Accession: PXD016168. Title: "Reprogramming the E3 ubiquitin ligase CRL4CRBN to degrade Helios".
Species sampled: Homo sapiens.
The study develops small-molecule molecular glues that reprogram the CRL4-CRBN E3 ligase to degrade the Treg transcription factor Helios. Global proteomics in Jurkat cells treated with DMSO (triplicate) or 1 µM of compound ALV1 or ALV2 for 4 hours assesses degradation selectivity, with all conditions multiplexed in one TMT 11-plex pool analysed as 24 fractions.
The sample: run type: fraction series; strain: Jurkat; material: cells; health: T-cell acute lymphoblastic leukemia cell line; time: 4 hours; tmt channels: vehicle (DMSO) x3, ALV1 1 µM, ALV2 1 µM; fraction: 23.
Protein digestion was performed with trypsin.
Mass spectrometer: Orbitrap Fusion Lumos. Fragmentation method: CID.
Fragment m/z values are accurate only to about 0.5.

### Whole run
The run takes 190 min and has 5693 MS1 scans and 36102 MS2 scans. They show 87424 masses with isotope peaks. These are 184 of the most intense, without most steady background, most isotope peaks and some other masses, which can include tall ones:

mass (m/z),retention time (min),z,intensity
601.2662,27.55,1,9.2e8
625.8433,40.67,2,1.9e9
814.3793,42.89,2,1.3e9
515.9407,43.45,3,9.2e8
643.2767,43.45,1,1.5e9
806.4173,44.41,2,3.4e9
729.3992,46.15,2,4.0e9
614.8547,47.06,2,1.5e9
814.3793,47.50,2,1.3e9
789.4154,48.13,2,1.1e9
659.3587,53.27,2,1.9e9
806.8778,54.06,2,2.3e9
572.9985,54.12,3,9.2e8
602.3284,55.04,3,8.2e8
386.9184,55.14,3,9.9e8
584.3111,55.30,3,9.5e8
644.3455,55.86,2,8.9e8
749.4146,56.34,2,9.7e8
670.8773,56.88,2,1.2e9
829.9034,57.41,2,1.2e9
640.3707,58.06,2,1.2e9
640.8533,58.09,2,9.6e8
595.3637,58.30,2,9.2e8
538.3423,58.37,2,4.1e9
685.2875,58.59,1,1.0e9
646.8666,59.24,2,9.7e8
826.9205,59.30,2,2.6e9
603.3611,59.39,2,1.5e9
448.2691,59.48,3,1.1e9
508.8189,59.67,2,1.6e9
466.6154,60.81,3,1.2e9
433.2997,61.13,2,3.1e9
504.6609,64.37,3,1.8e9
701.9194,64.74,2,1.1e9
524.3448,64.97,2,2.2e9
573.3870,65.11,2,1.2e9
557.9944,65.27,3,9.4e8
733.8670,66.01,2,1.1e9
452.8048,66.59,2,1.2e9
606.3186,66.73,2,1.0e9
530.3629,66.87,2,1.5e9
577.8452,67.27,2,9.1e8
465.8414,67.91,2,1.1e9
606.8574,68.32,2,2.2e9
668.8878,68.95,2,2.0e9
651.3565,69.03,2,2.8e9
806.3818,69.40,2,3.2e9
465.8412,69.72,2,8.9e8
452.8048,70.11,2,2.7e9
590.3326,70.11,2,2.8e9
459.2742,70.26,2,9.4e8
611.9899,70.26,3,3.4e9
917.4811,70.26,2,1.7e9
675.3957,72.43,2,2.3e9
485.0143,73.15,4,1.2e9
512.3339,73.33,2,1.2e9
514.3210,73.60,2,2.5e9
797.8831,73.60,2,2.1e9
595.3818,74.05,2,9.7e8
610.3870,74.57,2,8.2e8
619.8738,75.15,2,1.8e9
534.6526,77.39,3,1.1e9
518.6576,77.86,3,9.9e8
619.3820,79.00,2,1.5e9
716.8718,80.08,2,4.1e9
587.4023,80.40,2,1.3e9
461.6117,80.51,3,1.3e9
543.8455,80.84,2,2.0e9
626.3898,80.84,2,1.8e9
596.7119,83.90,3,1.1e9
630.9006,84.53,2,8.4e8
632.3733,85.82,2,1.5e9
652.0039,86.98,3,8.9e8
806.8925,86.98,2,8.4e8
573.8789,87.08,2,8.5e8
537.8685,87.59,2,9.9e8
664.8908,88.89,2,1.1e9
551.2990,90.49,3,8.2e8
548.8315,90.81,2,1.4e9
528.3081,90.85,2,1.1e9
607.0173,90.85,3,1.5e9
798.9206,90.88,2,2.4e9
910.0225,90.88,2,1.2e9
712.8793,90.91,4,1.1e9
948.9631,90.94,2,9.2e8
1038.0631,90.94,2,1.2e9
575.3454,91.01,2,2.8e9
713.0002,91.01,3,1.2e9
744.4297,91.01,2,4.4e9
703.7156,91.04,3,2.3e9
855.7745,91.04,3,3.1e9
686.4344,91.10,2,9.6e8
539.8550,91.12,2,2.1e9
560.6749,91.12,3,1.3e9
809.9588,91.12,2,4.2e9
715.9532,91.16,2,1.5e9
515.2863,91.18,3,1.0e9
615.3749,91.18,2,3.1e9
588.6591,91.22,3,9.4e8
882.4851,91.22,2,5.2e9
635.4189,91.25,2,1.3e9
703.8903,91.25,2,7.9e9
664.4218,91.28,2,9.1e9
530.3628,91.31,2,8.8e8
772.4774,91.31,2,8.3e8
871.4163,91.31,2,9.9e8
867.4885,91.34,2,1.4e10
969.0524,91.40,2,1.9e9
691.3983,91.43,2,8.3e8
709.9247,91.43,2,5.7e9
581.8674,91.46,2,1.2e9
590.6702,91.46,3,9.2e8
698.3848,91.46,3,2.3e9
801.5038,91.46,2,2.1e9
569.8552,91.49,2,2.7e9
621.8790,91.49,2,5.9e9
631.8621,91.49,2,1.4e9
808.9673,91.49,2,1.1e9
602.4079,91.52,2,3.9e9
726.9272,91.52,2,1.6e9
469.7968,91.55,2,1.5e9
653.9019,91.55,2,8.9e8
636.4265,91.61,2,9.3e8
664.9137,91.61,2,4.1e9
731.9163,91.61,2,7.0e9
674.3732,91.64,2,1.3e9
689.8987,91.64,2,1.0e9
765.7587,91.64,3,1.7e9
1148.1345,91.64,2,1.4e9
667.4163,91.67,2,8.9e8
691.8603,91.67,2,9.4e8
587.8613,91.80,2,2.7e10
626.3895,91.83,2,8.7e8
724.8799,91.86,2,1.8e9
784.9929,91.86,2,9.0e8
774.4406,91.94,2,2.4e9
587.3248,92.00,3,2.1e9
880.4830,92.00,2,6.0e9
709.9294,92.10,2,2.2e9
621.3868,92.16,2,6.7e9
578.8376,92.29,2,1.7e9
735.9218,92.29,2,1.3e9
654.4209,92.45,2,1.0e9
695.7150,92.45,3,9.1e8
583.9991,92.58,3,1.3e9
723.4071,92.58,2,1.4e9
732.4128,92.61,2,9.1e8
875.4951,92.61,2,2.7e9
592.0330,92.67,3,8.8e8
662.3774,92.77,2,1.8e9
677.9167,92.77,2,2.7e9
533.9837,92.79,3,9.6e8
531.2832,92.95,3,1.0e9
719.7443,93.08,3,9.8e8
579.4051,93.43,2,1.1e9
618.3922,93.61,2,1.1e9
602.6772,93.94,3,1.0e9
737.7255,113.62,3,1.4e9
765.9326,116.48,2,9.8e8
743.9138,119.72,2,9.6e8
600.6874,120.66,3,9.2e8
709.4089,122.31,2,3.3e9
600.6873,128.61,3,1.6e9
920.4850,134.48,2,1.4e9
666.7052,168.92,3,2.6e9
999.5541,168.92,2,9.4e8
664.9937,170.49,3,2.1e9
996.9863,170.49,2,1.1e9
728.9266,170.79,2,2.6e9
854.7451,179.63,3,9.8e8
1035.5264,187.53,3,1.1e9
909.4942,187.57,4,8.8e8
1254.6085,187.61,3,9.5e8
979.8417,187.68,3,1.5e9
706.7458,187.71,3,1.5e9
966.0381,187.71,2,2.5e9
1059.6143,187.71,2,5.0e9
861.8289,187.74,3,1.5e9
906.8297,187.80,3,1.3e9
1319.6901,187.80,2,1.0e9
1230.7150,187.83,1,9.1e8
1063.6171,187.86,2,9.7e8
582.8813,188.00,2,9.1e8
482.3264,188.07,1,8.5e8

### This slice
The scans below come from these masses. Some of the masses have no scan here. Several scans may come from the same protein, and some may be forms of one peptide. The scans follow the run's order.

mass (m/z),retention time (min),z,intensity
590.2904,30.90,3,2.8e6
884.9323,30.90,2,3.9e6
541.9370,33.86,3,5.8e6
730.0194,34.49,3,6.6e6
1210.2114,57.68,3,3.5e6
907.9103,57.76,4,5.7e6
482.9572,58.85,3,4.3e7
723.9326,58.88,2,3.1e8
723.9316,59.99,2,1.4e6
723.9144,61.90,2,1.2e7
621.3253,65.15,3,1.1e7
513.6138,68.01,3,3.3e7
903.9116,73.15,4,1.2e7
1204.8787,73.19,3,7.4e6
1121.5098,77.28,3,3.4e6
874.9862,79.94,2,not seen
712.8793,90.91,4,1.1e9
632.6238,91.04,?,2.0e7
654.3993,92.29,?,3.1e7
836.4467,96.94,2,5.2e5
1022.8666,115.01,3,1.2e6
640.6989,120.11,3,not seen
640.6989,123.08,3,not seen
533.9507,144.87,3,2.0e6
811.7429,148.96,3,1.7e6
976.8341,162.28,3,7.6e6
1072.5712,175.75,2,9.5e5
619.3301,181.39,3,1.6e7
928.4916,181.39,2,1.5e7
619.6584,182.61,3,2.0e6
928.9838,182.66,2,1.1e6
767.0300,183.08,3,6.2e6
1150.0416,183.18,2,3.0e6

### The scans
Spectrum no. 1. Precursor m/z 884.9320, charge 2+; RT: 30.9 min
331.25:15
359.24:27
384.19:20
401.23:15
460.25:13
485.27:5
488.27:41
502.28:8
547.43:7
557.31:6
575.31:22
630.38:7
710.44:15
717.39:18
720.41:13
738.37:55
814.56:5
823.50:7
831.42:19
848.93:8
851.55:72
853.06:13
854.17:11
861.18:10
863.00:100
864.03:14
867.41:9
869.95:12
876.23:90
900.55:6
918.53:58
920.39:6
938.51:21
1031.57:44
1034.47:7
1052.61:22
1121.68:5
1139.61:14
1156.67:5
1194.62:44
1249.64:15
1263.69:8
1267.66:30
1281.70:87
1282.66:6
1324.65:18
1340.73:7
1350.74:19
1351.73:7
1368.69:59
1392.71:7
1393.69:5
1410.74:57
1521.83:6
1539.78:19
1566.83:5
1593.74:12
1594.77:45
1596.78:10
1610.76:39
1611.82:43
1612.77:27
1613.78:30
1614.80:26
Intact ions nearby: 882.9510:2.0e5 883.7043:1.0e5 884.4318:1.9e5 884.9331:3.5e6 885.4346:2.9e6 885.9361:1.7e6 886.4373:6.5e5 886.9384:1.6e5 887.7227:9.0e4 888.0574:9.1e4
Rank 1: [TMT6plex]-EESYLSNSQTPER (very high, 99%)
From: HAUS augmin-like complex subunit 6 (HAUS6, Q7Z4H7)
Ion assignments:
a1 331.25
b1 359.24
y3-NH3 384.19
y3 401.23
y4-NH3 485.27
b2 488.27
y4 502.28
a3 547.43
b3-H2O 557.31
b3 575.31
y5 630.38
a4 710.44
y6 717.39
b4-H2O 720.41
b4 738.37
y7-NH3 814.56
a5 823.50
y7 831.42
b5 851.55
precursor-H2O^2+ 876.23
y8-H2O 900.55
y8 918.53
b6-H2O 920.39
b6 938.51
y9 1031.57
b7-H2O 1034.47
b7 1052.61
b8-H2O 1121.68
b8 1139.61
y10 1194.62
b9-H2O 1249.64
y11-H2O 1263.69
b9 1267.66
y11 1281.70
y11 iso1 1282.66
a10 1340.73
b10-H2O 1350.74
b10 1368.69
y12-H2O 1392.71
y12 1410.74
a12 1566.83
b12 1594.77

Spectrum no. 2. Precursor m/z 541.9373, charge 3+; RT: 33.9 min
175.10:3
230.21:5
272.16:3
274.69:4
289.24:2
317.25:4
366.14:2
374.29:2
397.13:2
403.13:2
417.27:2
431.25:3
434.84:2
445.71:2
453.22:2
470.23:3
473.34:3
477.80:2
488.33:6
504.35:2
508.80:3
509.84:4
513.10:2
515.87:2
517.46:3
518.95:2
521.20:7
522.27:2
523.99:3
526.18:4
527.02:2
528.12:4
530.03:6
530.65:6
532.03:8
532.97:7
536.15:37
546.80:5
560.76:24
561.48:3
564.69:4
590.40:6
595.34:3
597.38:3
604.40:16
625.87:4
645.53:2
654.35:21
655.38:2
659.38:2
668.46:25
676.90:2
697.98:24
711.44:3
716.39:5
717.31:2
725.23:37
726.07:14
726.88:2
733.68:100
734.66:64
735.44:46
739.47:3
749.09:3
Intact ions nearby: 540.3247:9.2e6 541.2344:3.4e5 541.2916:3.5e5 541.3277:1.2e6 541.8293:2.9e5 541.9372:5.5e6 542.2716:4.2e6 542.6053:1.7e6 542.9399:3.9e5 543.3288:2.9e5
Rank 1: [TMT6plex]-TNSMSSSGLGSPNR (high, 85%)
From: CCR4-NOT transcription complex subunit 2 (CNOT2, Q9NZN8)
Ion assignments:
y5 530.03
b3 532.03
precursor-H2O^3+ 536.15
b12^2+ 668.46
b13^2+ 725.23

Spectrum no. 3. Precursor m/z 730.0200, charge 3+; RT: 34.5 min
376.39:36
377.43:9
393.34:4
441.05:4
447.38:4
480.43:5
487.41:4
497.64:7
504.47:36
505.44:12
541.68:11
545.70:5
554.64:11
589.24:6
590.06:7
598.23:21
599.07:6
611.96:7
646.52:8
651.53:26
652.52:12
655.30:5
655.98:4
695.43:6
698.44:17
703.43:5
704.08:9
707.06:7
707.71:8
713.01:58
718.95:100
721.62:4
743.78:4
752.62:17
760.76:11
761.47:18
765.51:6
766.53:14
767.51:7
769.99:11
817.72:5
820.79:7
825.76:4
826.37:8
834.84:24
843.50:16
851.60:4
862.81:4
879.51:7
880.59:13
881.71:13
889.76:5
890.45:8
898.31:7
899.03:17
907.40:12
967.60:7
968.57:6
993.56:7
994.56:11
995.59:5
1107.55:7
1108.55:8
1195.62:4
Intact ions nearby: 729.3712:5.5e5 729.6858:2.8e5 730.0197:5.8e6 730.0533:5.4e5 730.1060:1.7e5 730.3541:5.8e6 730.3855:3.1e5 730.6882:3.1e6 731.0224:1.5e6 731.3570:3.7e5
Rank 1: [TMT6plex]-YSGNNNNNSNNDFQK[TMT6plex] (very high, 99%)
From: Thyroid hormone receptor-associated protein 3 (THRAP3, Q9Y2W1)
Ion assignments:
y1 376.39
y1 iso1 377.43
b1 393.34
b2 480.43
y2-NH3 487.41
y2 504.47
y2 iso1 505.44
y7^2+ 541.68
b8^2+ 554.64
b9^2+ or y8^2+ 598.23
y3 651.53
y3 iso1 652.52
b5 765.51
y4 766.53
y4 iso1 767.51
y12^2+ 826.37
b6 879.51
y5 880.59
b7 993.56
y6 994.56
y6 iso1 995.59
b8 1107.55
y8 1195.62

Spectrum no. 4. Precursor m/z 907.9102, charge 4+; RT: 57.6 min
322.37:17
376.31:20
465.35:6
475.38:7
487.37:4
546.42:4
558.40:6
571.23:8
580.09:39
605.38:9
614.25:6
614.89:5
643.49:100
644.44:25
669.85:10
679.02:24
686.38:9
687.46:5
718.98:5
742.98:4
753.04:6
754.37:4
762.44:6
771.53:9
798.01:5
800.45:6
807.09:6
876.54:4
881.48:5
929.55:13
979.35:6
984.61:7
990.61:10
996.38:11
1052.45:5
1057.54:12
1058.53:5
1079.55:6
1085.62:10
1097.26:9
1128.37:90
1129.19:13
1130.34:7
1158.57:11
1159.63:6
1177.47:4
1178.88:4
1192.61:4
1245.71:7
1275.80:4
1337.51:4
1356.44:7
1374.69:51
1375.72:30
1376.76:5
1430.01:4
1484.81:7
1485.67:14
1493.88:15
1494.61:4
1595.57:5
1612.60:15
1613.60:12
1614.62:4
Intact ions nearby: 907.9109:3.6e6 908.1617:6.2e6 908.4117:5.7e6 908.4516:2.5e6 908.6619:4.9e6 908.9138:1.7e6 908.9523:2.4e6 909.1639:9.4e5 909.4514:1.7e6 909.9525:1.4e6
Rank 1: [TMT6plex]-QEAQNEQTSEPSNM[Oxidation]DGNSGDADC[Carbamidomethyl]FQPAVK[TMT6plex] (very high, 99%)
From: General transcription factor IIH subunit 1 (GTF2H1, P32780)
Ion assignments:
y4^2+ 322.37
y1 376.31
y2 475.38
b2 487.37
y3 546.42
b3 558.40
b8^2+ 580.09
y4 643.49
y4 iso1 644.44
b4 686.38
b4 iso1 687.46
y11^2+ 718.98
y12^2+ 762.44
y5 771.53
b5 800.45
b6 929.55
b16^2+ 996.38
b7 1057.54
b7 iso1 1058.53
y18^2+ 1079.55
b18^2+ 1097.26
y19^2+ 1128.37
b8 1158.57
b8 iso1 1159.63
y20^2+ 1192.61
b9 1245.71
b10 1374.69
b10 iso1 1375.72
b25-H2O^2+ 1484.81
b25^2+ 1493.88

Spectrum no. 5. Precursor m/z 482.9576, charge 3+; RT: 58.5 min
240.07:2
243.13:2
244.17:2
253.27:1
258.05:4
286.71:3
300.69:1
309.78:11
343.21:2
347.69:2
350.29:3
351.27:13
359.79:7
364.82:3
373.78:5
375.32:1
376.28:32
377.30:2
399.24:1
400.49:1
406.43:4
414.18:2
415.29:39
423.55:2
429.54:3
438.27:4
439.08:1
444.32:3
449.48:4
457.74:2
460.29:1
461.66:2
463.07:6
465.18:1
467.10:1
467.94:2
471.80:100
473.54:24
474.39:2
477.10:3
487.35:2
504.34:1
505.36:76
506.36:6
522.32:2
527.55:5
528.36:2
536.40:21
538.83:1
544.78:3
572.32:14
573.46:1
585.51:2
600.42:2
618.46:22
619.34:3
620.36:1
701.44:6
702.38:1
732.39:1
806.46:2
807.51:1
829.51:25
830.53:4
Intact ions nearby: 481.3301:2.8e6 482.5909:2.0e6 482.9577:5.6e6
Rank 1: [TMT6plex]-TLQEQLEK[TMT6plex] (very high, 99%)
From: Pinin (PNN, Q9H307)
Ion assignments:
y3^2+ 309.78
b4^2+ 351.27
y4^2+ 373.78
y1 376.28
y1 iso1 377.30
b5^2+ 415.29
y5^2+ 438.27
b2 444.32
b6^2+ 471.80
y2 505.36
y2 iso1 506.36
b7^2+ 536.40
b3 572.32
b3 iso1 573.46
y3 618.46
y3 iso1 619.34
b4 701.44
b4 iso1 702.38
b5 829.51
b5 iso1 830.53

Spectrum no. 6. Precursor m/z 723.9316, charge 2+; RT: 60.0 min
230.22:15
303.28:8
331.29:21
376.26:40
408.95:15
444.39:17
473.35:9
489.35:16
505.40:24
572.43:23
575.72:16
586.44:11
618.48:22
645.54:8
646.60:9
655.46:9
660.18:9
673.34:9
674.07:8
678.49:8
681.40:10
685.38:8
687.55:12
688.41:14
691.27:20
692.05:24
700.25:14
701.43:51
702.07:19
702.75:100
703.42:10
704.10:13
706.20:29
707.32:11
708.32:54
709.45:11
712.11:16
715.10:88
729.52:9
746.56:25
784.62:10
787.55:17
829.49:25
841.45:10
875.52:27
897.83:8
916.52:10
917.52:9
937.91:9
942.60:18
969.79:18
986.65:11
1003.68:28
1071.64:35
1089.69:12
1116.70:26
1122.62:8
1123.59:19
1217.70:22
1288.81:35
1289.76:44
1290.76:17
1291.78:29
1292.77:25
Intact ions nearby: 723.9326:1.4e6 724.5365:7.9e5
The same neutral mass as scan 5, in a different charge state, but 2 min later. The peaks in common include that scan's b2, b3, b4, b5, y1, y2 and y3.
Rank 1: [TMT6plex]-TLQEQLEK[TMT6plex] (very high, 99%)
From: Pinin (PNN, Q9H307)
Ion assignments:
a1 303.28
b1 331.29
y1 376.26
b2 444.39
y2 505.40
b3 572.43
y3 618.48
b4 701.43
precursor-H2O^2+ 715.10
y4-NH3 729.52
y4 746.56
b5 829.49
y5 875.52
b6 942.60
y6 1003.68
b7 1071.64
y7 1116.70

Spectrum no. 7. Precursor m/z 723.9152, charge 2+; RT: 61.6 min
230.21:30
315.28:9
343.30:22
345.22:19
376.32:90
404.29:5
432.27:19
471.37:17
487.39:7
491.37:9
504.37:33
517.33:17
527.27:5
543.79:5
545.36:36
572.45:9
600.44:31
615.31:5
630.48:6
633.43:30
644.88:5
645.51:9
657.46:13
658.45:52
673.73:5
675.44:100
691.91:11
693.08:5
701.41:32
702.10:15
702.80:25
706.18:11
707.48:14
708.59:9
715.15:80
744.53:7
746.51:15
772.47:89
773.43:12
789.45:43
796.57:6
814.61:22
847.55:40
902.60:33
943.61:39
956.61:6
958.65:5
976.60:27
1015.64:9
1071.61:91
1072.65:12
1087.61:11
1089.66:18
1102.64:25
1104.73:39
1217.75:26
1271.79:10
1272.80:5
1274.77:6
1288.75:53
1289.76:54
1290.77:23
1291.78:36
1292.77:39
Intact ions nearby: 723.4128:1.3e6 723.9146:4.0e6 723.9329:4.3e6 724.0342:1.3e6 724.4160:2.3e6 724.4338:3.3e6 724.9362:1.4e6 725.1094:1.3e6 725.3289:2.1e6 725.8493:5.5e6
Rank 1: [TMT6plex]-DSILNPSDK[TMT6plex] (very high, 99%)
From: DENN domain-containing protein 1A (DENND1A, Q8TEH3)
Ion assignments:
b1 345.22
y1 376.32
a2 404.29
b2 432.27
y2 491.37
a3 517.33
b3-H2O 527.27
b3 545.36
a4 630.48
y4-H2O 657.46
b4 658.45
y4 675.44
precursor-H2O^2+ 715.15
a5 744.53
b5 772.47
b5 iso1 773.43
y5 789.45
y6 902.60
b7 956.61
y7 1015.64
b8 1071.61
b8 iso1 1072.65
y8 1102.64

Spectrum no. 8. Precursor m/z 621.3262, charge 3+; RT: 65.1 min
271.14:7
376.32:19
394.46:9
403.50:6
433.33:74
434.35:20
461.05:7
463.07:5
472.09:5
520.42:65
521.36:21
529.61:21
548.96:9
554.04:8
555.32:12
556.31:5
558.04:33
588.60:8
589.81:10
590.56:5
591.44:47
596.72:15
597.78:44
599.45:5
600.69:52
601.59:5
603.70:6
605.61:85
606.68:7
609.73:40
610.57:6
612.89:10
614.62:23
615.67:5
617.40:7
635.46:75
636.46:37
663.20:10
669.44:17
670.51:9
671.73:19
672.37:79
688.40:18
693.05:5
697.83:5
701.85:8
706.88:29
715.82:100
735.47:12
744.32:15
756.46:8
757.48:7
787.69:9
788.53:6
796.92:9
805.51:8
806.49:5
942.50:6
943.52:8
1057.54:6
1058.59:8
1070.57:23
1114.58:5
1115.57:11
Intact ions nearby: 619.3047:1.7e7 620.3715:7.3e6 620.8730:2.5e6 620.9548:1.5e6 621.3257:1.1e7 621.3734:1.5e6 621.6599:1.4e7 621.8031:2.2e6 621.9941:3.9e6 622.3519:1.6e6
Rank 1: NRPTSISWDGLDSGK[TMT6plex] (very high, 99%)
From: Phosphatidylethanolamine-binding protein 1 (PEBP1, P30086)
Ion assignments:
b2 271.14
y1 376.32
y6^2+ 403.50
y2 433.33
y2 iso1 434.35
y7^2+ 461.05
b8^2+ 472.09
y3 520.42
y3 iso1 521.36
b9^2+ 529.61
b10-H2O^2+ 548.96
y8^2+ 554.04
b10^2+ 558.04
y9^2+ 597.78
b11-H2O^2+ 605.61
b11^2+ 614.62
y4-H2O 617.40
y4 635.46
y4 iso1 636.46
b6 669.44
b6 iso1 670.51
b12^2+ 671.73
y11-H2O^2+ 688.40
b13^2+ 715.82
b14^2+ 744.32
b7 756.46
y6 805.51
y6 iso1 806.49
b8 942.50
b9 1057.54
b10 1114.58

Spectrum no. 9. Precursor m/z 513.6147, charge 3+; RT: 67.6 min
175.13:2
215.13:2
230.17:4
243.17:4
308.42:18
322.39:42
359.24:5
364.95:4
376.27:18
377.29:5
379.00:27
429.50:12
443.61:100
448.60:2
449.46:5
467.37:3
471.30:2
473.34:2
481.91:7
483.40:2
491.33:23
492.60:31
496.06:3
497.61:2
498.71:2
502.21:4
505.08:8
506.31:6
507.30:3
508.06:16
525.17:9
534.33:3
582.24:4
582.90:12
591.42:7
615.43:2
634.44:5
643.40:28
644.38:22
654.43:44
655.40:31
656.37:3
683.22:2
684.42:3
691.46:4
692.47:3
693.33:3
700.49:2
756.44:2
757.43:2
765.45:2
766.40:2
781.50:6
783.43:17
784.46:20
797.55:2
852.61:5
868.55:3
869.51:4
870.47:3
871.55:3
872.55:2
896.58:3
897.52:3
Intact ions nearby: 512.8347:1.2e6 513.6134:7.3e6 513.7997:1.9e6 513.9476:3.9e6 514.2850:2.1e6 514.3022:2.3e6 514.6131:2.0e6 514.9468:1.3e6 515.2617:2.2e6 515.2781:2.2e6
Rank 1: [TMT6plex]-EFHLEYDK[TMT6plex] (very high, 99%)
From: CCR4-NOT transcription complex subunit 2 (CNOT2, Q9NZN8)
Ion assignments:
b3^2+ 322.39
y1 376.27
y1 iso1 377.29
b4^2+ 379.00
b5^2+ 443.61
y2-H2O 473.34
y2 491.33
b6^2+ 525.17
b3 643.40
y3 654.43
b4 756.44
y4 783.43
y5 896.58

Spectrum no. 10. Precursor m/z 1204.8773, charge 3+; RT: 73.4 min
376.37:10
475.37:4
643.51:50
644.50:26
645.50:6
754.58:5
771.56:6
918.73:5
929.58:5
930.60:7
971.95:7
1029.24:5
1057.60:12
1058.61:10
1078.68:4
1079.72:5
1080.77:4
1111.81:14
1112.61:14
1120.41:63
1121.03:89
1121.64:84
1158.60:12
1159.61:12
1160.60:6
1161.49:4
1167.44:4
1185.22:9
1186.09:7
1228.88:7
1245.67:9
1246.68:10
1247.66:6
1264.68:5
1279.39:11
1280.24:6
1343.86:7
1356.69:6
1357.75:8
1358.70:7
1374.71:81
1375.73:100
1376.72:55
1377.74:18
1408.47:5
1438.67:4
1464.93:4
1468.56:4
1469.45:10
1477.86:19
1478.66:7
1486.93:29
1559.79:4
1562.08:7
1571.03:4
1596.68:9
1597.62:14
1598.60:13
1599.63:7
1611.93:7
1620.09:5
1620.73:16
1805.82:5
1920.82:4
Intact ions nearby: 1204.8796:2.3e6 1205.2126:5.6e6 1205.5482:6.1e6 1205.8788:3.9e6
Relative to scan 4, this peptide measures about 16.00 Da lighter. Recurring here: scan 4's b7, b8, b9, b10, y1, y2, y4 and y5. Moved by the same mass, divided by the ion's charge: that scan's y19^2+ to 1120.41.
Rank 1: [TMT6plex]-QEAQNEQTSEPSNMDGNSGDADC[Carbamidomethyl]FQPAVK[TMT6plex] (high, 90%)
From: General transcription factor IIH subunit 1 (GTF2H1, P32780)
Ion assignments:
y1 376.37
y2 475.37
y4 643.51
y4 iso1 644.50
y5-NH3 754.58
y5 771.56
y6 918.73
b6 929.58
b7 1057.60
b7 iso1 1058.61
y7 1078.68
y19^2+ 1120.41
b8 1158.60
b9 1245.67
y9-H2O 1246.68
y9 1264.68
b10-H2O 1356.69
b10-NH3 1357.75
b10-NH3 iso1 1358.70
b10 1374.71
y13-NH3 1620.73

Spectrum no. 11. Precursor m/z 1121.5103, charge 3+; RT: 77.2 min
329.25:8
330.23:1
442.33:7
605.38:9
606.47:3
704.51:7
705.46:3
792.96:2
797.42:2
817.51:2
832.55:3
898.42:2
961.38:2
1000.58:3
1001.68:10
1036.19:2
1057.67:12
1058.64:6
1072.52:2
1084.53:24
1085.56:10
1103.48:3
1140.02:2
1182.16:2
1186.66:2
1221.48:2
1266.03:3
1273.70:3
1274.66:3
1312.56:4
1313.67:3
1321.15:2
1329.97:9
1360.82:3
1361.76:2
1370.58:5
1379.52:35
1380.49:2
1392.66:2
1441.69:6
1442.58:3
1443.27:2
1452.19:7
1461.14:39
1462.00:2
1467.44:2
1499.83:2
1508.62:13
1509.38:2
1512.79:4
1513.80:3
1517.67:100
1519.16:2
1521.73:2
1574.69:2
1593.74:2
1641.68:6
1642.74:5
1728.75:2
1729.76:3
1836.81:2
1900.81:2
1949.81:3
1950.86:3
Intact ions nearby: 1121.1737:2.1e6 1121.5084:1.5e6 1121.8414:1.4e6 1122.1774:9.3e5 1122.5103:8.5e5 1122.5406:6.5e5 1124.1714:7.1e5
Rank 1: [TMT6plex]-RTC[Carbamidomethyl]ETGEPMEAESGDTSSEGPAQVYLPGR plus a sodium ion in place of a proton (+21.982 Da), site not determined (high, 90%)
From: Glutamate-rich WD repeat-containing protein 1 (GRWD1, Q9BQ67)
Ion assignments:
y3 329.25
y4 442.33
y5 605.38
y5 iso1 606.47
y6 704.51
y6 iso1 705.46
y7 832.55
y9 1000.58
b16^2+ 1001.68
y10 1057.67
y10 iso1 1058.64
y11 1186.66
b22^2+ 1266.03
y12 1273.70
b9 1313.67
b23-H2O^2+ 1321.15
b23^2+ 1329.97
y13 1360.82
y13 iso1 1361.76
b24-H2O^2+ 1370.58
b24^2+ 1379.52
b25-H2O^2+ 1452.19
b25^2+ 1461.14
b26-H2O^2+ 1508.62
b26^2+ 1517.67
b13 1729.76

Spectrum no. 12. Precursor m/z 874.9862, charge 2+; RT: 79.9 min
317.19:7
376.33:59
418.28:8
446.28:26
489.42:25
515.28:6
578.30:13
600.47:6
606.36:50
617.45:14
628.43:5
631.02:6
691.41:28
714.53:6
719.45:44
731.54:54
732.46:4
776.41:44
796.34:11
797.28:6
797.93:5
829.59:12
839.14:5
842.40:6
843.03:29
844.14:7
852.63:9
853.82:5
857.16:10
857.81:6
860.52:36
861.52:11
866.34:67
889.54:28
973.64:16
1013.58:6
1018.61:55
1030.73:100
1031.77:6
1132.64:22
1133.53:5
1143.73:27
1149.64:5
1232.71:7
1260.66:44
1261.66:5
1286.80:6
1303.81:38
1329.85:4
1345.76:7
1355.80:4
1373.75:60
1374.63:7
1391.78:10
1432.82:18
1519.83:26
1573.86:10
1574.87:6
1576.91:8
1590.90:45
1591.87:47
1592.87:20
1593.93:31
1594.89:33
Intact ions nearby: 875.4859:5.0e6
Rank 1: [TMT6plex]-SEC[Carbamidomethyl]IGLENQIK[TMT6plex] (very high, 99%)
From: HAUS augmin-like complex subunit 6 (HAUS6, Q7Z4H7)
Ion assignments:
b1 317.19
y1 376.33
a2 418.28
b2 446.28
y2 489.42
a3 578.30
y3-NH3 600.47
b3 606.36
y3 617.45
a4 691.41
y4-NH3 714.53
b4 719.45
y4 731.54
y4 iso1 732.46
b5 776.41
y5 860.52
y5 iso1 861.52
precursor-H2O^2+ 866.34
b6 889.54
y6 973.64
y7-NH3 1013.58
b7 1018.61
y7 1030.73
y7 iso1 1031.77
b8 1132.64
b8 iso1 1133.53
y8 1143.73
a9 1232.71
b9 1260.66
b9 iso1 1261.66
y9-NH3 1286.80
y9 1303.81
a10 1345.76
b10-H2O 1355.80
b10 1373.75
b10 iso1 1374.63
y10 1432.82

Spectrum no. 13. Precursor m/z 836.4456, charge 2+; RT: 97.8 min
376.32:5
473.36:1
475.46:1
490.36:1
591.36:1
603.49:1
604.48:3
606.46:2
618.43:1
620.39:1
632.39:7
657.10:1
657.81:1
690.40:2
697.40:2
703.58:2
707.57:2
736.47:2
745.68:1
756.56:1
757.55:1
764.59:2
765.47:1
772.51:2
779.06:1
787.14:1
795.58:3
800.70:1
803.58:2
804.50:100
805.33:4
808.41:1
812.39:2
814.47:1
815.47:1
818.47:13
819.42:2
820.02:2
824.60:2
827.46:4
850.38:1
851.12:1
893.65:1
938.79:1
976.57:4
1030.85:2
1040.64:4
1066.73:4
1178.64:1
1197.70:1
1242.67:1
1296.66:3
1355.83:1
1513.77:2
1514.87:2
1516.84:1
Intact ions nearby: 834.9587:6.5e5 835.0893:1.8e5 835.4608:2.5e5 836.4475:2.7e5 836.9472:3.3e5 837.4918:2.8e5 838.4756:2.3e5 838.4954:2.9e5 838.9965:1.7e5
Rank 1: [TMT6plex]-SISDM[Oxidation]WTMVK[TMT6plex] (high, 90%)
From: Nuclear pore complex protein Nup93 (NUP93, Q8N1F7)
Ion assignments:
y1 376.32
a4 604.48
b4 632.39
precursor-H2O^2+ 827.46
y6 1040.64
b7 1066.73
b9 1296.66

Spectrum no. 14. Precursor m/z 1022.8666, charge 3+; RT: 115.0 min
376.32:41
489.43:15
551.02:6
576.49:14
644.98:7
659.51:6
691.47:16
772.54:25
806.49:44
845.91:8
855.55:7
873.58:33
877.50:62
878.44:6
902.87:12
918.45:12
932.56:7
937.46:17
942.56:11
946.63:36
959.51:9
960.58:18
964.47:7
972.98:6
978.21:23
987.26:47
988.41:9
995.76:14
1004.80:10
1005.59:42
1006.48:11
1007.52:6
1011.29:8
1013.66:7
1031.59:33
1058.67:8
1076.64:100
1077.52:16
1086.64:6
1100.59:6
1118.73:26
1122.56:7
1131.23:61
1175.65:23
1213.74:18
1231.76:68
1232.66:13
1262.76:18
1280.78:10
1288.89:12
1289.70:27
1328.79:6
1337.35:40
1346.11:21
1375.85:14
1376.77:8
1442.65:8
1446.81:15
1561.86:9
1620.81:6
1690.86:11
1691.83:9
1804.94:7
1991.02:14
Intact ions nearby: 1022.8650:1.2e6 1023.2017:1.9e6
Rank 1: [TMT6plex]-IQTSLTSASLGSADENSVAQADDSLK[TMT6plex] (very high, 99%)
From: Tuberin (TSC2, P49815)
Ion assignments:
y1 376.32
y2 489.43
y3 576.49
b11^2+ 644.98
b4 659.51
y4 691.47
b5 772.54
y5 806.49
b15^2+ 845.91
b6-H2O 855.55
b6 873.58
y6 877.50
y6 iso1 878.44
b16^2+ 902.87
y16^2+ 918.45
a7 932.56
b17-H2O^2+ 937.46
b7-H2O 942.56
b17^2+ 946.63
b7 960.58
b18-H2O^2+ 987.26
y7 1005.59
y7 iso1 1006.48
b8-H2O 1013.66
b8 or b19^2+ 1031.59
y8-H2O 1058.67
y8 1076.64
y8 iso1 1077.52
b20-H2O^2+ 1086.64
b9-H2O 1100.59
b9 1118.73
b21^2+ 1131.23
y9 1175.65
b10-H2O 1213.74
b10 1231.76
b10 iso1 1232.66
y10 1262.76
b24-H2O^2+ 1280.78
b11 1288.89
b24^2+ or y24-H2O^2+ 1289.70
b25-H2O^2+ 1337.35
b25^2+ 1346.11
b12 1375.85
y11 1376.77
b13 1446.81
b14 1561.86
y13 1620.81
b15 1690.86
b16 1804.94
b18 1991.02

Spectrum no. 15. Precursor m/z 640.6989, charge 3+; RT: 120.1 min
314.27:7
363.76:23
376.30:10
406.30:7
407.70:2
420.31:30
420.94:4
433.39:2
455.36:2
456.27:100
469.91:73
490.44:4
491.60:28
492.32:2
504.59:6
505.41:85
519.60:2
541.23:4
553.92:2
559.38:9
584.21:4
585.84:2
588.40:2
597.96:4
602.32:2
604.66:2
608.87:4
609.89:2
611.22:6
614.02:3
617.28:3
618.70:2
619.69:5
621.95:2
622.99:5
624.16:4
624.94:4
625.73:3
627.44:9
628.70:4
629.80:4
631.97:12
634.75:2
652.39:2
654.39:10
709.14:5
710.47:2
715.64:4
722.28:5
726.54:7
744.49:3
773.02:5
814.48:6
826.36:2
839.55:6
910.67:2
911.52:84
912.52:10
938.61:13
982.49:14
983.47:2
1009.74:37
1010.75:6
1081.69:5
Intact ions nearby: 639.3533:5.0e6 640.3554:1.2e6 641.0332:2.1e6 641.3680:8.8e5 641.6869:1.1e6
Rank 1: [TMT6plex]-IFHVIVAPC[Carbamidomethyl]YDK[TMT6plex] (very high, 99%)
From: Nuclear prelamin A recognition factor (NARF, Q9UHQ1)
Ion assignments:
b4^2+ 363.76
y1 376.30
b5^2+ 420.31
y5^2+ 456.27
b6^2+ 469.91
b2 490.44
y6^2+ or y2 491.60
b7^2+ 505.41
b8^2+ 553.92
y8^2+ 597.96
b3 627.44
y3 654.39
b4 726.54
b11^2+ 773.02
y4 814.48
b5 839.55
y5 911.52
y5 iso1 912.52
b6 938.61
y6 982.49
y6 iso1 983.47
b7 1009.74
b7 iso1 1010.75
y7 1081.69

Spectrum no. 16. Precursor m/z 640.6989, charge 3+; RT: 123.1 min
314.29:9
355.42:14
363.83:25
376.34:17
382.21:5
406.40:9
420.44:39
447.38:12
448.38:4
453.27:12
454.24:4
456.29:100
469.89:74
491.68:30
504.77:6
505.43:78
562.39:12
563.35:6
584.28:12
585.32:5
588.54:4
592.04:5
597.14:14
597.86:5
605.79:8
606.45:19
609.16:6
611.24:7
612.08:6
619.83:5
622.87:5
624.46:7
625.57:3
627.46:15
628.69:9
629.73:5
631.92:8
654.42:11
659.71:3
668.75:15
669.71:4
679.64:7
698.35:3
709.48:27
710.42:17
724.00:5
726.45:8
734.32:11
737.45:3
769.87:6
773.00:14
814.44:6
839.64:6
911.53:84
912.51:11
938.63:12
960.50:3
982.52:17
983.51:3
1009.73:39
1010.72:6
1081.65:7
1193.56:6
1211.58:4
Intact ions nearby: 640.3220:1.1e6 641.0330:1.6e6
Same precursor as scan 15, but 3 min later. The peaks in common include scan 15's y1, y3, y4, y5, y5^2+, y6, y7 and y8^2+.
Rank 1: [TMT6plex]-IFHVIVAPC[Carbamidomethyl]YDK[TMT6plex] (very high, 99%)
From: Nuclear prelamin A recognition factor (NARF, Q9UHQ1)
Ion assignments:
b3^2+ 314.29
b4^2+ 363.83
y1 376.34
b5^2+ 420.44
y5^2+ 456.29
b6^2+ 469.89
y6^2+ 491.68
b7^2+ 505.43
y8^2+ 597.86
b3 627.46
y3 654.42
b4 726.45
b11^2+ 773.00
y4 814.44
b5 839.64
y5 911.53
y5 iso1 912.51
b6 938.63
y6 982.52
y6 iso1 983.51
b7 1009.73
b7 iso1 1010.72
y7 1081.65

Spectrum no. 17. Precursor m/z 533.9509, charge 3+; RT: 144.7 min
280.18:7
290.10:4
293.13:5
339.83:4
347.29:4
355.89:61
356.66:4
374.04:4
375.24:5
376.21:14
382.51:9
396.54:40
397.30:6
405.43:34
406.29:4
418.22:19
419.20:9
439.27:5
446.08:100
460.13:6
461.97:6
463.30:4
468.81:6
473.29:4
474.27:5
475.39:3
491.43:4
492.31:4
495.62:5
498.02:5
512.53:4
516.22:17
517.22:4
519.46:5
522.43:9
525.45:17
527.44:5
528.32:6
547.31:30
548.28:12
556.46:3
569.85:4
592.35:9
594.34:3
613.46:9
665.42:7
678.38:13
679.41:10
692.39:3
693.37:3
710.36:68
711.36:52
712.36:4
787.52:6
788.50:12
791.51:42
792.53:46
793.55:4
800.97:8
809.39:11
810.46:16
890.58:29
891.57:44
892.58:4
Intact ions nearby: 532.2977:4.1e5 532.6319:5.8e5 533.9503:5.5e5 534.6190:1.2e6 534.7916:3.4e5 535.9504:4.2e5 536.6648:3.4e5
Rank 1: [TMT6plex]-YVWLVYEQDR (very high, 99%)
From: Phosphatidylethanolamine-binding protein 1 (PEBP1, P30086)
Ion assignments:
y2 290.10
y5^2+ 355.89
y6^2+ 405.43
y3 418.22
b5^2+ 446.08
y7^2+ 461.97
y4 547.31
y4 iso1 548.28
b3 678.38
y5-H2O 692.39
y5 710.36
b4 791.51
y6 809.39
b5 890.58

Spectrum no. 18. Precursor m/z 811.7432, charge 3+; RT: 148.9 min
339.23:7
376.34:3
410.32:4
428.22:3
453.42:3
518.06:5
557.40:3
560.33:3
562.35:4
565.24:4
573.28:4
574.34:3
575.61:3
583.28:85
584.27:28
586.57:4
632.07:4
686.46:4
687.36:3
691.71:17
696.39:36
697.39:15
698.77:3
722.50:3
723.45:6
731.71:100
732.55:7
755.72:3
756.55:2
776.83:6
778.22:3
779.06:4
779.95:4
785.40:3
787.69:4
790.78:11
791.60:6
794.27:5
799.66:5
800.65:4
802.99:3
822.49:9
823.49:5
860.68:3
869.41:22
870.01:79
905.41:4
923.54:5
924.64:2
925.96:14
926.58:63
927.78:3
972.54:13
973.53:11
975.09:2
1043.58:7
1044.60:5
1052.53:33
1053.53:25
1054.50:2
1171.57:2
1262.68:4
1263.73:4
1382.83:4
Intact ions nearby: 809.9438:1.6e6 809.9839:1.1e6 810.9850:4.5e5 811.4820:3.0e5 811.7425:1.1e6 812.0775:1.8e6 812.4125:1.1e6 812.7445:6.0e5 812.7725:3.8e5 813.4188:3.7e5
Rank 1: [TMT6plex]-NSEYVTEPIQAYIIPSGDAH (very high, 99%)
From: Xaa-Pro aminopeptidase 1 (XPNPEP1, Q9NQW7)
Ion assignments:
b3 560.33
y6 583.28
y6 iso1 584.27
y11^2+ 586.57
y13^2+ 691.71
y7 696.39
y7 iso1 697.39
b4 723.45
b11^2+ 731.71
b5 822.49
b5 iso1 823.49
b13^2+ 869.41
b6 923.54
b6 iso1 924.64
b14^2+ 925.96
y9 972.54
y10 1043.58
y10 iso1 1044.60
b7 1052.53
b7 iso1 1053.53
y11 1171.57
b9 1262.68

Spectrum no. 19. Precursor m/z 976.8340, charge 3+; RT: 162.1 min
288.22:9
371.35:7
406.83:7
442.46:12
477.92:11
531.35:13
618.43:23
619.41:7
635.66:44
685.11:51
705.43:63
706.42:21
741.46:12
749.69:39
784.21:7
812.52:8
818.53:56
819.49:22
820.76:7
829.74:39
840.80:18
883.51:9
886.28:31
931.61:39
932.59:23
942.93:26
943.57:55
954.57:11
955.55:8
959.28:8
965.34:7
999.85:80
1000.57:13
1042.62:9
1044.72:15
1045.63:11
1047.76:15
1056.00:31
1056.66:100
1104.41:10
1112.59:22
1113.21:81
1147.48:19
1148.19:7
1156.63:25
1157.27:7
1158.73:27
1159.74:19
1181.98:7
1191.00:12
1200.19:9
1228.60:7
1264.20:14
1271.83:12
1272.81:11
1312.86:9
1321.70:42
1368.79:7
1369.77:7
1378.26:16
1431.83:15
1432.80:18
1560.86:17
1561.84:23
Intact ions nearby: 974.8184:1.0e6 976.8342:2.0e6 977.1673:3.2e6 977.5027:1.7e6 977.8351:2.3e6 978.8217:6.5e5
Rank 1: [TMT6plex]-TC[Carbamidomethyl]LHAAASGGNVEC[Carbamidomethyl]LNLLLSSGADLR (very high, 99%)
From: Serine/threonine-protein phosphatase 6 regulatory ankyrin repeat subunit C (ANKRD52, Q8NB46)
Ion assignments:
y2 288.22
b4^2+ 371.35
b5^2+ 406.83
b6^2+ 442.46
b7^2+ 477.92
y5 531.35
y6 618.43
y6 iso1 619.41
b11^2+ 635.66
b12^2+ 685.11
y7 705.43
y7 iso1 706.42
b4 741.46
b13^2+ 749.69
b5 812.52
y8 818.53
y8 iso1 819.49
b14^2+ 829.74
b6 883.51
b15^2+ 886.28
y9 931.61
y9 iso1 932.59
b16^2+ 942.93
b7 954.57
b17^2+ 999.85
y10 1044.72
y10 iso1 1045.63
b18^2+ 1056.00
b19^2+ 1112.59
y11 1158.73
y11 iso1 1159.74
b22^2+ 1228.60
y12 1271.83
y12 iso1 1272.81
b12 1368.79
y13 1431.83
y14 1560.86

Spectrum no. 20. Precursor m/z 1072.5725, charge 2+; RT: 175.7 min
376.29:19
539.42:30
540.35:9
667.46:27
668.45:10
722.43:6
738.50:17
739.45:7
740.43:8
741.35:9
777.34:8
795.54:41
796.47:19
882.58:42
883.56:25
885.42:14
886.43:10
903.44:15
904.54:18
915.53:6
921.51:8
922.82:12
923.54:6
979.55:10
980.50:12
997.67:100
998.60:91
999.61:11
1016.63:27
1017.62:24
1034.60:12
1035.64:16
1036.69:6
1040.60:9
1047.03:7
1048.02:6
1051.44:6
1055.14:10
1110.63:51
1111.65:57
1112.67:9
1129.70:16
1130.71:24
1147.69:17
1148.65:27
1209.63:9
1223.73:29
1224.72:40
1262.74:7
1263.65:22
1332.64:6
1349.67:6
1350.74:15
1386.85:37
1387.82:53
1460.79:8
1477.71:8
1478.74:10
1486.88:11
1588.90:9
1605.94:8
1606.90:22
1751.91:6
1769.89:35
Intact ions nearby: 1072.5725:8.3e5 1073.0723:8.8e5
Rank 1: TLSLDEVYLIDSGAQYK[TMT6plex] (very high, 99%)
From: Xaa-Pro aminopeptidase 1 (XPNPEP1, Q9NQW7)
Ion assignments:
y1 376.29
y2 539.42
y2 iso1 540.35
y3 667.46
y3 iso1 668.45
y4 738.50
y4 iso1 739.45
b7-H2O 740.43
y5 795.54
y5 iso1 796.47
y6 882.58
y6 iso1 883.56
b8-H2O 903.44
b8 921.51
y7-H2O 979.55
y7-NH3 980.50
y7 997.67
b9-H2O 1016.63
b9 1034.60
y8 1110.63
b10-H2O 1129.70
b10 1147.69
y9 1223.73
b11 1262.74
b12-NH3 1332.64
b12 1349.67
y10 1386.85
b14-NH3 1460.79
b14 1477.71
b15-NH3 1588.90
b15 1605.94
b16-NH3 1751.91

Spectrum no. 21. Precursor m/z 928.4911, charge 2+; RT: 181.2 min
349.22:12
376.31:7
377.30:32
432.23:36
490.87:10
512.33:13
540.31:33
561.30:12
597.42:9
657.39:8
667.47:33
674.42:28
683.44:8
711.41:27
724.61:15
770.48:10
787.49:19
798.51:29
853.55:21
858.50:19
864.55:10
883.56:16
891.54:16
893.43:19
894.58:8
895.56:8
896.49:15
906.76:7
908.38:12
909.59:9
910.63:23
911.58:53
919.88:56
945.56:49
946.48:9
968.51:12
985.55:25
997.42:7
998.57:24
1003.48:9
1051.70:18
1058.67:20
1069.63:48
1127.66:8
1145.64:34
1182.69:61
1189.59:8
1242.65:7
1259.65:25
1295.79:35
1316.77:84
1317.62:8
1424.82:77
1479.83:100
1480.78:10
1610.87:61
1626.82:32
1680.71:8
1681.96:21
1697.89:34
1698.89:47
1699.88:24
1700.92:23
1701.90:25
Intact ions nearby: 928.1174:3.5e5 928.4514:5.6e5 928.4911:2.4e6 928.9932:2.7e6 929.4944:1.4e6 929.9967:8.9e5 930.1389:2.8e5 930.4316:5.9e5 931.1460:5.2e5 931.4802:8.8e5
Rank 1: [TMT6plex]-FYGNSLSAILEGEAR (very high, 99%)
From: Oxysterol-binding protein-related protein 8 (OSBPL8, Q9BZF1)
Ion assignments:
a1 349.22
b1 377.30
y4 432.23
a2 512.33
b2 540.31
y5 561.30
b3 597.42
y6-NH3 657.39
y6 674.42
a4 683.44
b4 711.41
a5 or y7-NH3 770.48
y7 787.49
b5 798.51
y8 858.50
a6 883.56
b6-H2O 893.43
b6 911.58
precursor-H2O^2+ 919.88
y9 945.56
y9 iso1 946.48
b7 998.57
y10 1058.67
b8 1069.63
y11-H2O 1127.66
y11 1145.64
b9 1182.69
y12-NH3 1242.65
y12 1259.65
b10 1295.79
y13 1316.77
y13 iso1 1317.62
b11 1424.82
y14 1479.83
y14 iso1 1480.78
b13 1610.87
b14 1681.96

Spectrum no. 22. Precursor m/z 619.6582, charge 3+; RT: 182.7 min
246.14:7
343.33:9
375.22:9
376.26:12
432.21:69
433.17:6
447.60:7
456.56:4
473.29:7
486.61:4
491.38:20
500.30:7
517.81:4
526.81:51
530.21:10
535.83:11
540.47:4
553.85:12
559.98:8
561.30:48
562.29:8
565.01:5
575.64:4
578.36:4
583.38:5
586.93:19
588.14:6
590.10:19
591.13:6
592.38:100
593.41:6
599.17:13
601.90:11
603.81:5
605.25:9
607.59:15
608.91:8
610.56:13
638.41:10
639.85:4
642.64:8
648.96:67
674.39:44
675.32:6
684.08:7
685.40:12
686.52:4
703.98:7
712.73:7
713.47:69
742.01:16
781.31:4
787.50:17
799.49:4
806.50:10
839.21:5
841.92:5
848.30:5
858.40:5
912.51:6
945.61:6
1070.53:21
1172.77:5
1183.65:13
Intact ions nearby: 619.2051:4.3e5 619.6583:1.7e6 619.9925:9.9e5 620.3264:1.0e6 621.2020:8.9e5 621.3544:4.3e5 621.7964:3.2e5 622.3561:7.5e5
Against scan 21, the neutral mass is about 0.99 Da heavier. Recurring here: scan 21's b2, y4, y5, y6, y7, y8 and y9.
Rank 1: [TMT6plex]-FYGN[Deamidated]SLSAILEGEAR (high, 95%)
From: Oxysterol-binding protein-related protein 8 (OSBPL8, Q9BZF1)
Ion assignments:
y2 246.14
y3 375.22
y4 432.21
y4 iso1 433.17
y9^2+ 473.29
b7-H2O^2+ 491.38
b7^2+ 500.30
b8-H2O^2+ 526.81
y10^2+ 530.21
b8^2+ 535.83
b2 540.47
y5 561.30
y5 iso1 562.29
b9-H2O^2+ 583.38
b9^2+ 592.38
b10-H2O^2+ 639.85
b10^2+ 648.96
y6 674.39
y6 iso1 675.32
b11^2+ 713.47
b12^2+ 742.01
b5-H2O 781.31
y7 787.50
b5 799.49
b13^2+ 806.50
b14^2+ 841.92
y8 858.40
b6 912.51
y9 945.61
b8 1070.53
b9 1183.65

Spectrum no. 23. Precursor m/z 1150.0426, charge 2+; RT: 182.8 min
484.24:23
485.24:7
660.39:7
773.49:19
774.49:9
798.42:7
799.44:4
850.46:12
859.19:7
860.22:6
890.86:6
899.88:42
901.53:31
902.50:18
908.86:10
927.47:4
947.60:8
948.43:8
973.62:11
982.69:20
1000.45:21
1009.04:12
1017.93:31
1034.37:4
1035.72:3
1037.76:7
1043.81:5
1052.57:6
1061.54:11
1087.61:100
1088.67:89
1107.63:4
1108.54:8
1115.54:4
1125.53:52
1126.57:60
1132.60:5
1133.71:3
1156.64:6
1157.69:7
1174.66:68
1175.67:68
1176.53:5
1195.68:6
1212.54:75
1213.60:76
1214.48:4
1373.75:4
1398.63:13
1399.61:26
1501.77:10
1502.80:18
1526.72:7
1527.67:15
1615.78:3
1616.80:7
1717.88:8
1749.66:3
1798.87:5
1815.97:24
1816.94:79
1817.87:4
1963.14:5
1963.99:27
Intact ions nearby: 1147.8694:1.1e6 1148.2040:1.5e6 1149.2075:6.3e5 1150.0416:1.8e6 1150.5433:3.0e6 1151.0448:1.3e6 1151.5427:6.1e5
Rank 1: [TMT6plex]-SVEDLQWSPTENTVFASC[Carbamidomethyl] (very high, 99%)
From: Glutamate-rich WD repeat-containing protein 1 (GRWD1, Q9BQ67)
Ion assignments:
y4 484.24
y4 iso1 485.24
b4 660.39
b5 773.49
b5 iso1 774.49
y7 798.42
y7 iso1 799.44
b6 901.53
b6 iso1 902.50
y8 927.47
b7 1087.61
y10-H2O 1107.63
y10-NH3 1108.54
y10 1125.53
b8-H2O 1156.64
b8-NH3 1157.69
b8 1174.66
y11-NH3 1195.68
y11 1212.54
y12 1398.63
b11 1501.77
y13 1526.72
b12 1615.78
b14-NH3 1798.87
b14 1815.97
b15 1963.14

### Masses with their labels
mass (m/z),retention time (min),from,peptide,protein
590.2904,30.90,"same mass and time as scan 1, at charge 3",[TMT6plex]-EESYLSNSQTPER,HAUS6
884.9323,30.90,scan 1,[TMT6plex]-EESYLSNSQTPER,HAUS6
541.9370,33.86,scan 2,[TMT6plex]-TNSMSSSGLGSPNR,CNOT2
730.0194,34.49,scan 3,[TMT6plex]-YSGNNNNNSNNDFQK[TMT6plex],THRAP3
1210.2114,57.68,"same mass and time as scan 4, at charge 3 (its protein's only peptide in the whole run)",[TMT6plex]-QEAQNEQTSEPSNM[Oxidation]DGNSGDADC[Carbamidomethyl]FQPAVK[TMT6plex],GTF2H1 (rests on one peptide)
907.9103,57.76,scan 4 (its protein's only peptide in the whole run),[TMT6plex]-QEAQNEQTSEPSNM[Oxidation]DGNSGDADC[Carbamidomethyl]FQPAVK[TMT6plex],GTF2H1 (rests on one peptide)
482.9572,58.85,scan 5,[TMT6plex]-TLQEQLEK[TMT6plex],PNN
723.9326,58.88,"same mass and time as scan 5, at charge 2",[TMT6plex]-TLQEQLEK[TMT6plex],PNN
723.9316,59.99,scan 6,[TMT6plex]-TLQEQLEK[TMT6plex],PNN
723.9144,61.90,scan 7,[TMT6plex]-DSILNPSDK[TMT6plex],DENND1A
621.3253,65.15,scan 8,NRPTSISWDGLDSGK[TMT6plex],PEBP1
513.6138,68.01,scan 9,[TMT6plex]-EFHLEYDK[TMT6plex],CNOT2
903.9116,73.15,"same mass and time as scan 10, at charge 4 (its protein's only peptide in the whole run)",[TMT6plex]-QEAQNEQTSEPSNMDGNSGDADC[Carbamidomethyl]FQPAVK[TMT6plex],GTF2H1 (rests on one peptide)
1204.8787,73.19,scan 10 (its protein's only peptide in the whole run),[TMT6plex]-QEAQNEQTSEPSNMDGNSGDADC[Carbamidomethyl]FQPAVK[TMT6plex],GTF2H1 (rests on one peptide)
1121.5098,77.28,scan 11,[TMT6plex]-RTC[Carbamidomethyl]ETGEPMEAESGDTSSEGPAQVYLPGR with a sodium ion in place of a proton (+21.982 Da) (unlocalised),GRWD1
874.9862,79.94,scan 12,[TMT6plex]-SEC[Carbamidomethyl]IGLENQIK[TMT6plex],HAUS6
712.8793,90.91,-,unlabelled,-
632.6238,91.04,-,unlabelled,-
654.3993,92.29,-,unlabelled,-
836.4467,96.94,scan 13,[TMT6plex]-SISDM[Oxidation]WTMVK[TMT6plex],NUP93
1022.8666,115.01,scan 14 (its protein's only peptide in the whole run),[TMT6plex]-IQTSLTSASLGSADENSVAQADDSLK[TMT6plex],TSC2 (rests on one peptide)
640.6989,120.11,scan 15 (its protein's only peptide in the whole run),[TMT6plex]-IFHVIVAPC[Carbamidomethyl]YDK[TMT6plex],NARF (rests on one peptide)
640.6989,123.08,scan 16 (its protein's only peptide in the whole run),[TMT6plex]-IFHVIVAPC[Carbamidomethyl]YDK[TMT6plex],NARF (rests on one peptide)
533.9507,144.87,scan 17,[TMT6plex]-YVWLVYEQDR,PEBP1
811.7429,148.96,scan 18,[TMT6plex]-NSEYVTEPIQAYIIPSGDAH,XPNPEP1
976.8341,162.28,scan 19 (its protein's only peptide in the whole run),[TMT6plex]-TC[Carbamidomethyl]LHAAASGGNVEC[Carbamidomethyl]LNLLLSSGADLR,ANKRD52 (rests on one peptide)
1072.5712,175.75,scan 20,TLSLDEVYLIDSGAQYK[TMT6plex],XPNPEP1
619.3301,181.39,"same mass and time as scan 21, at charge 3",[TMT6plex]-FYGNSLSAILEGEAR,OSBPL8
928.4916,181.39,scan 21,[TMT6plex]-FYGNSLSAILEGEAR,OSBPL8
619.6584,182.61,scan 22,[TMT6plex]-FYGN[Deamidated]SLSAILEGEAR,OSBPL8
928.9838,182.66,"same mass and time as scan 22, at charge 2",[TMT6plex]-FYGN[Deamidated]SLSAILEGEAR,OSBPL8
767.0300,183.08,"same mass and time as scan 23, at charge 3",[TMT6plex]-SVEDLQWSPTENTVFASC[Carbamidomethyl],GRWD1
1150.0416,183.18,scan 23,[TMT6plex]-SVEDLQWSPTENTVFASC[Carbamidomethyl],GRWD1

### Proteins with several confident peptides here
- Scans 1 and 12: 2 peptides of HAUS augmin-like complex subunit 6 (HAUS6, Q7Z4H7). These scans cover residues 206-216 and 849-861 of its 955 residues.
- Scans 2 and 9: 2 peptides of CCR4-NOT transcription complex subunit 2 (CNOT2, Q9NZN8). These scans cover residues 155-168 and 513-520 of its 540 residues.
- Scans 8 and 17: 2 peptides of Phosphatidylethanolamine-binding protein 1 (PEBP1, P30086). These scans cover residues 48-62 and 120-129 of its 187 residues.
- Scans 11 and 23: 2 peptides of Glutamate-rich WD repeat-containing protein 1 (GRWD1, Q9BQ67). These scans cover residues 9-37 and 263-280 of its 446 residues.
- Scans 18 and 20: 2 peptides of Xaa-Pro aminopeptidase 1 (XPNPEP1, Q9NQW7). These scans cover residues 19-38 and 405-421 of its 623 residues.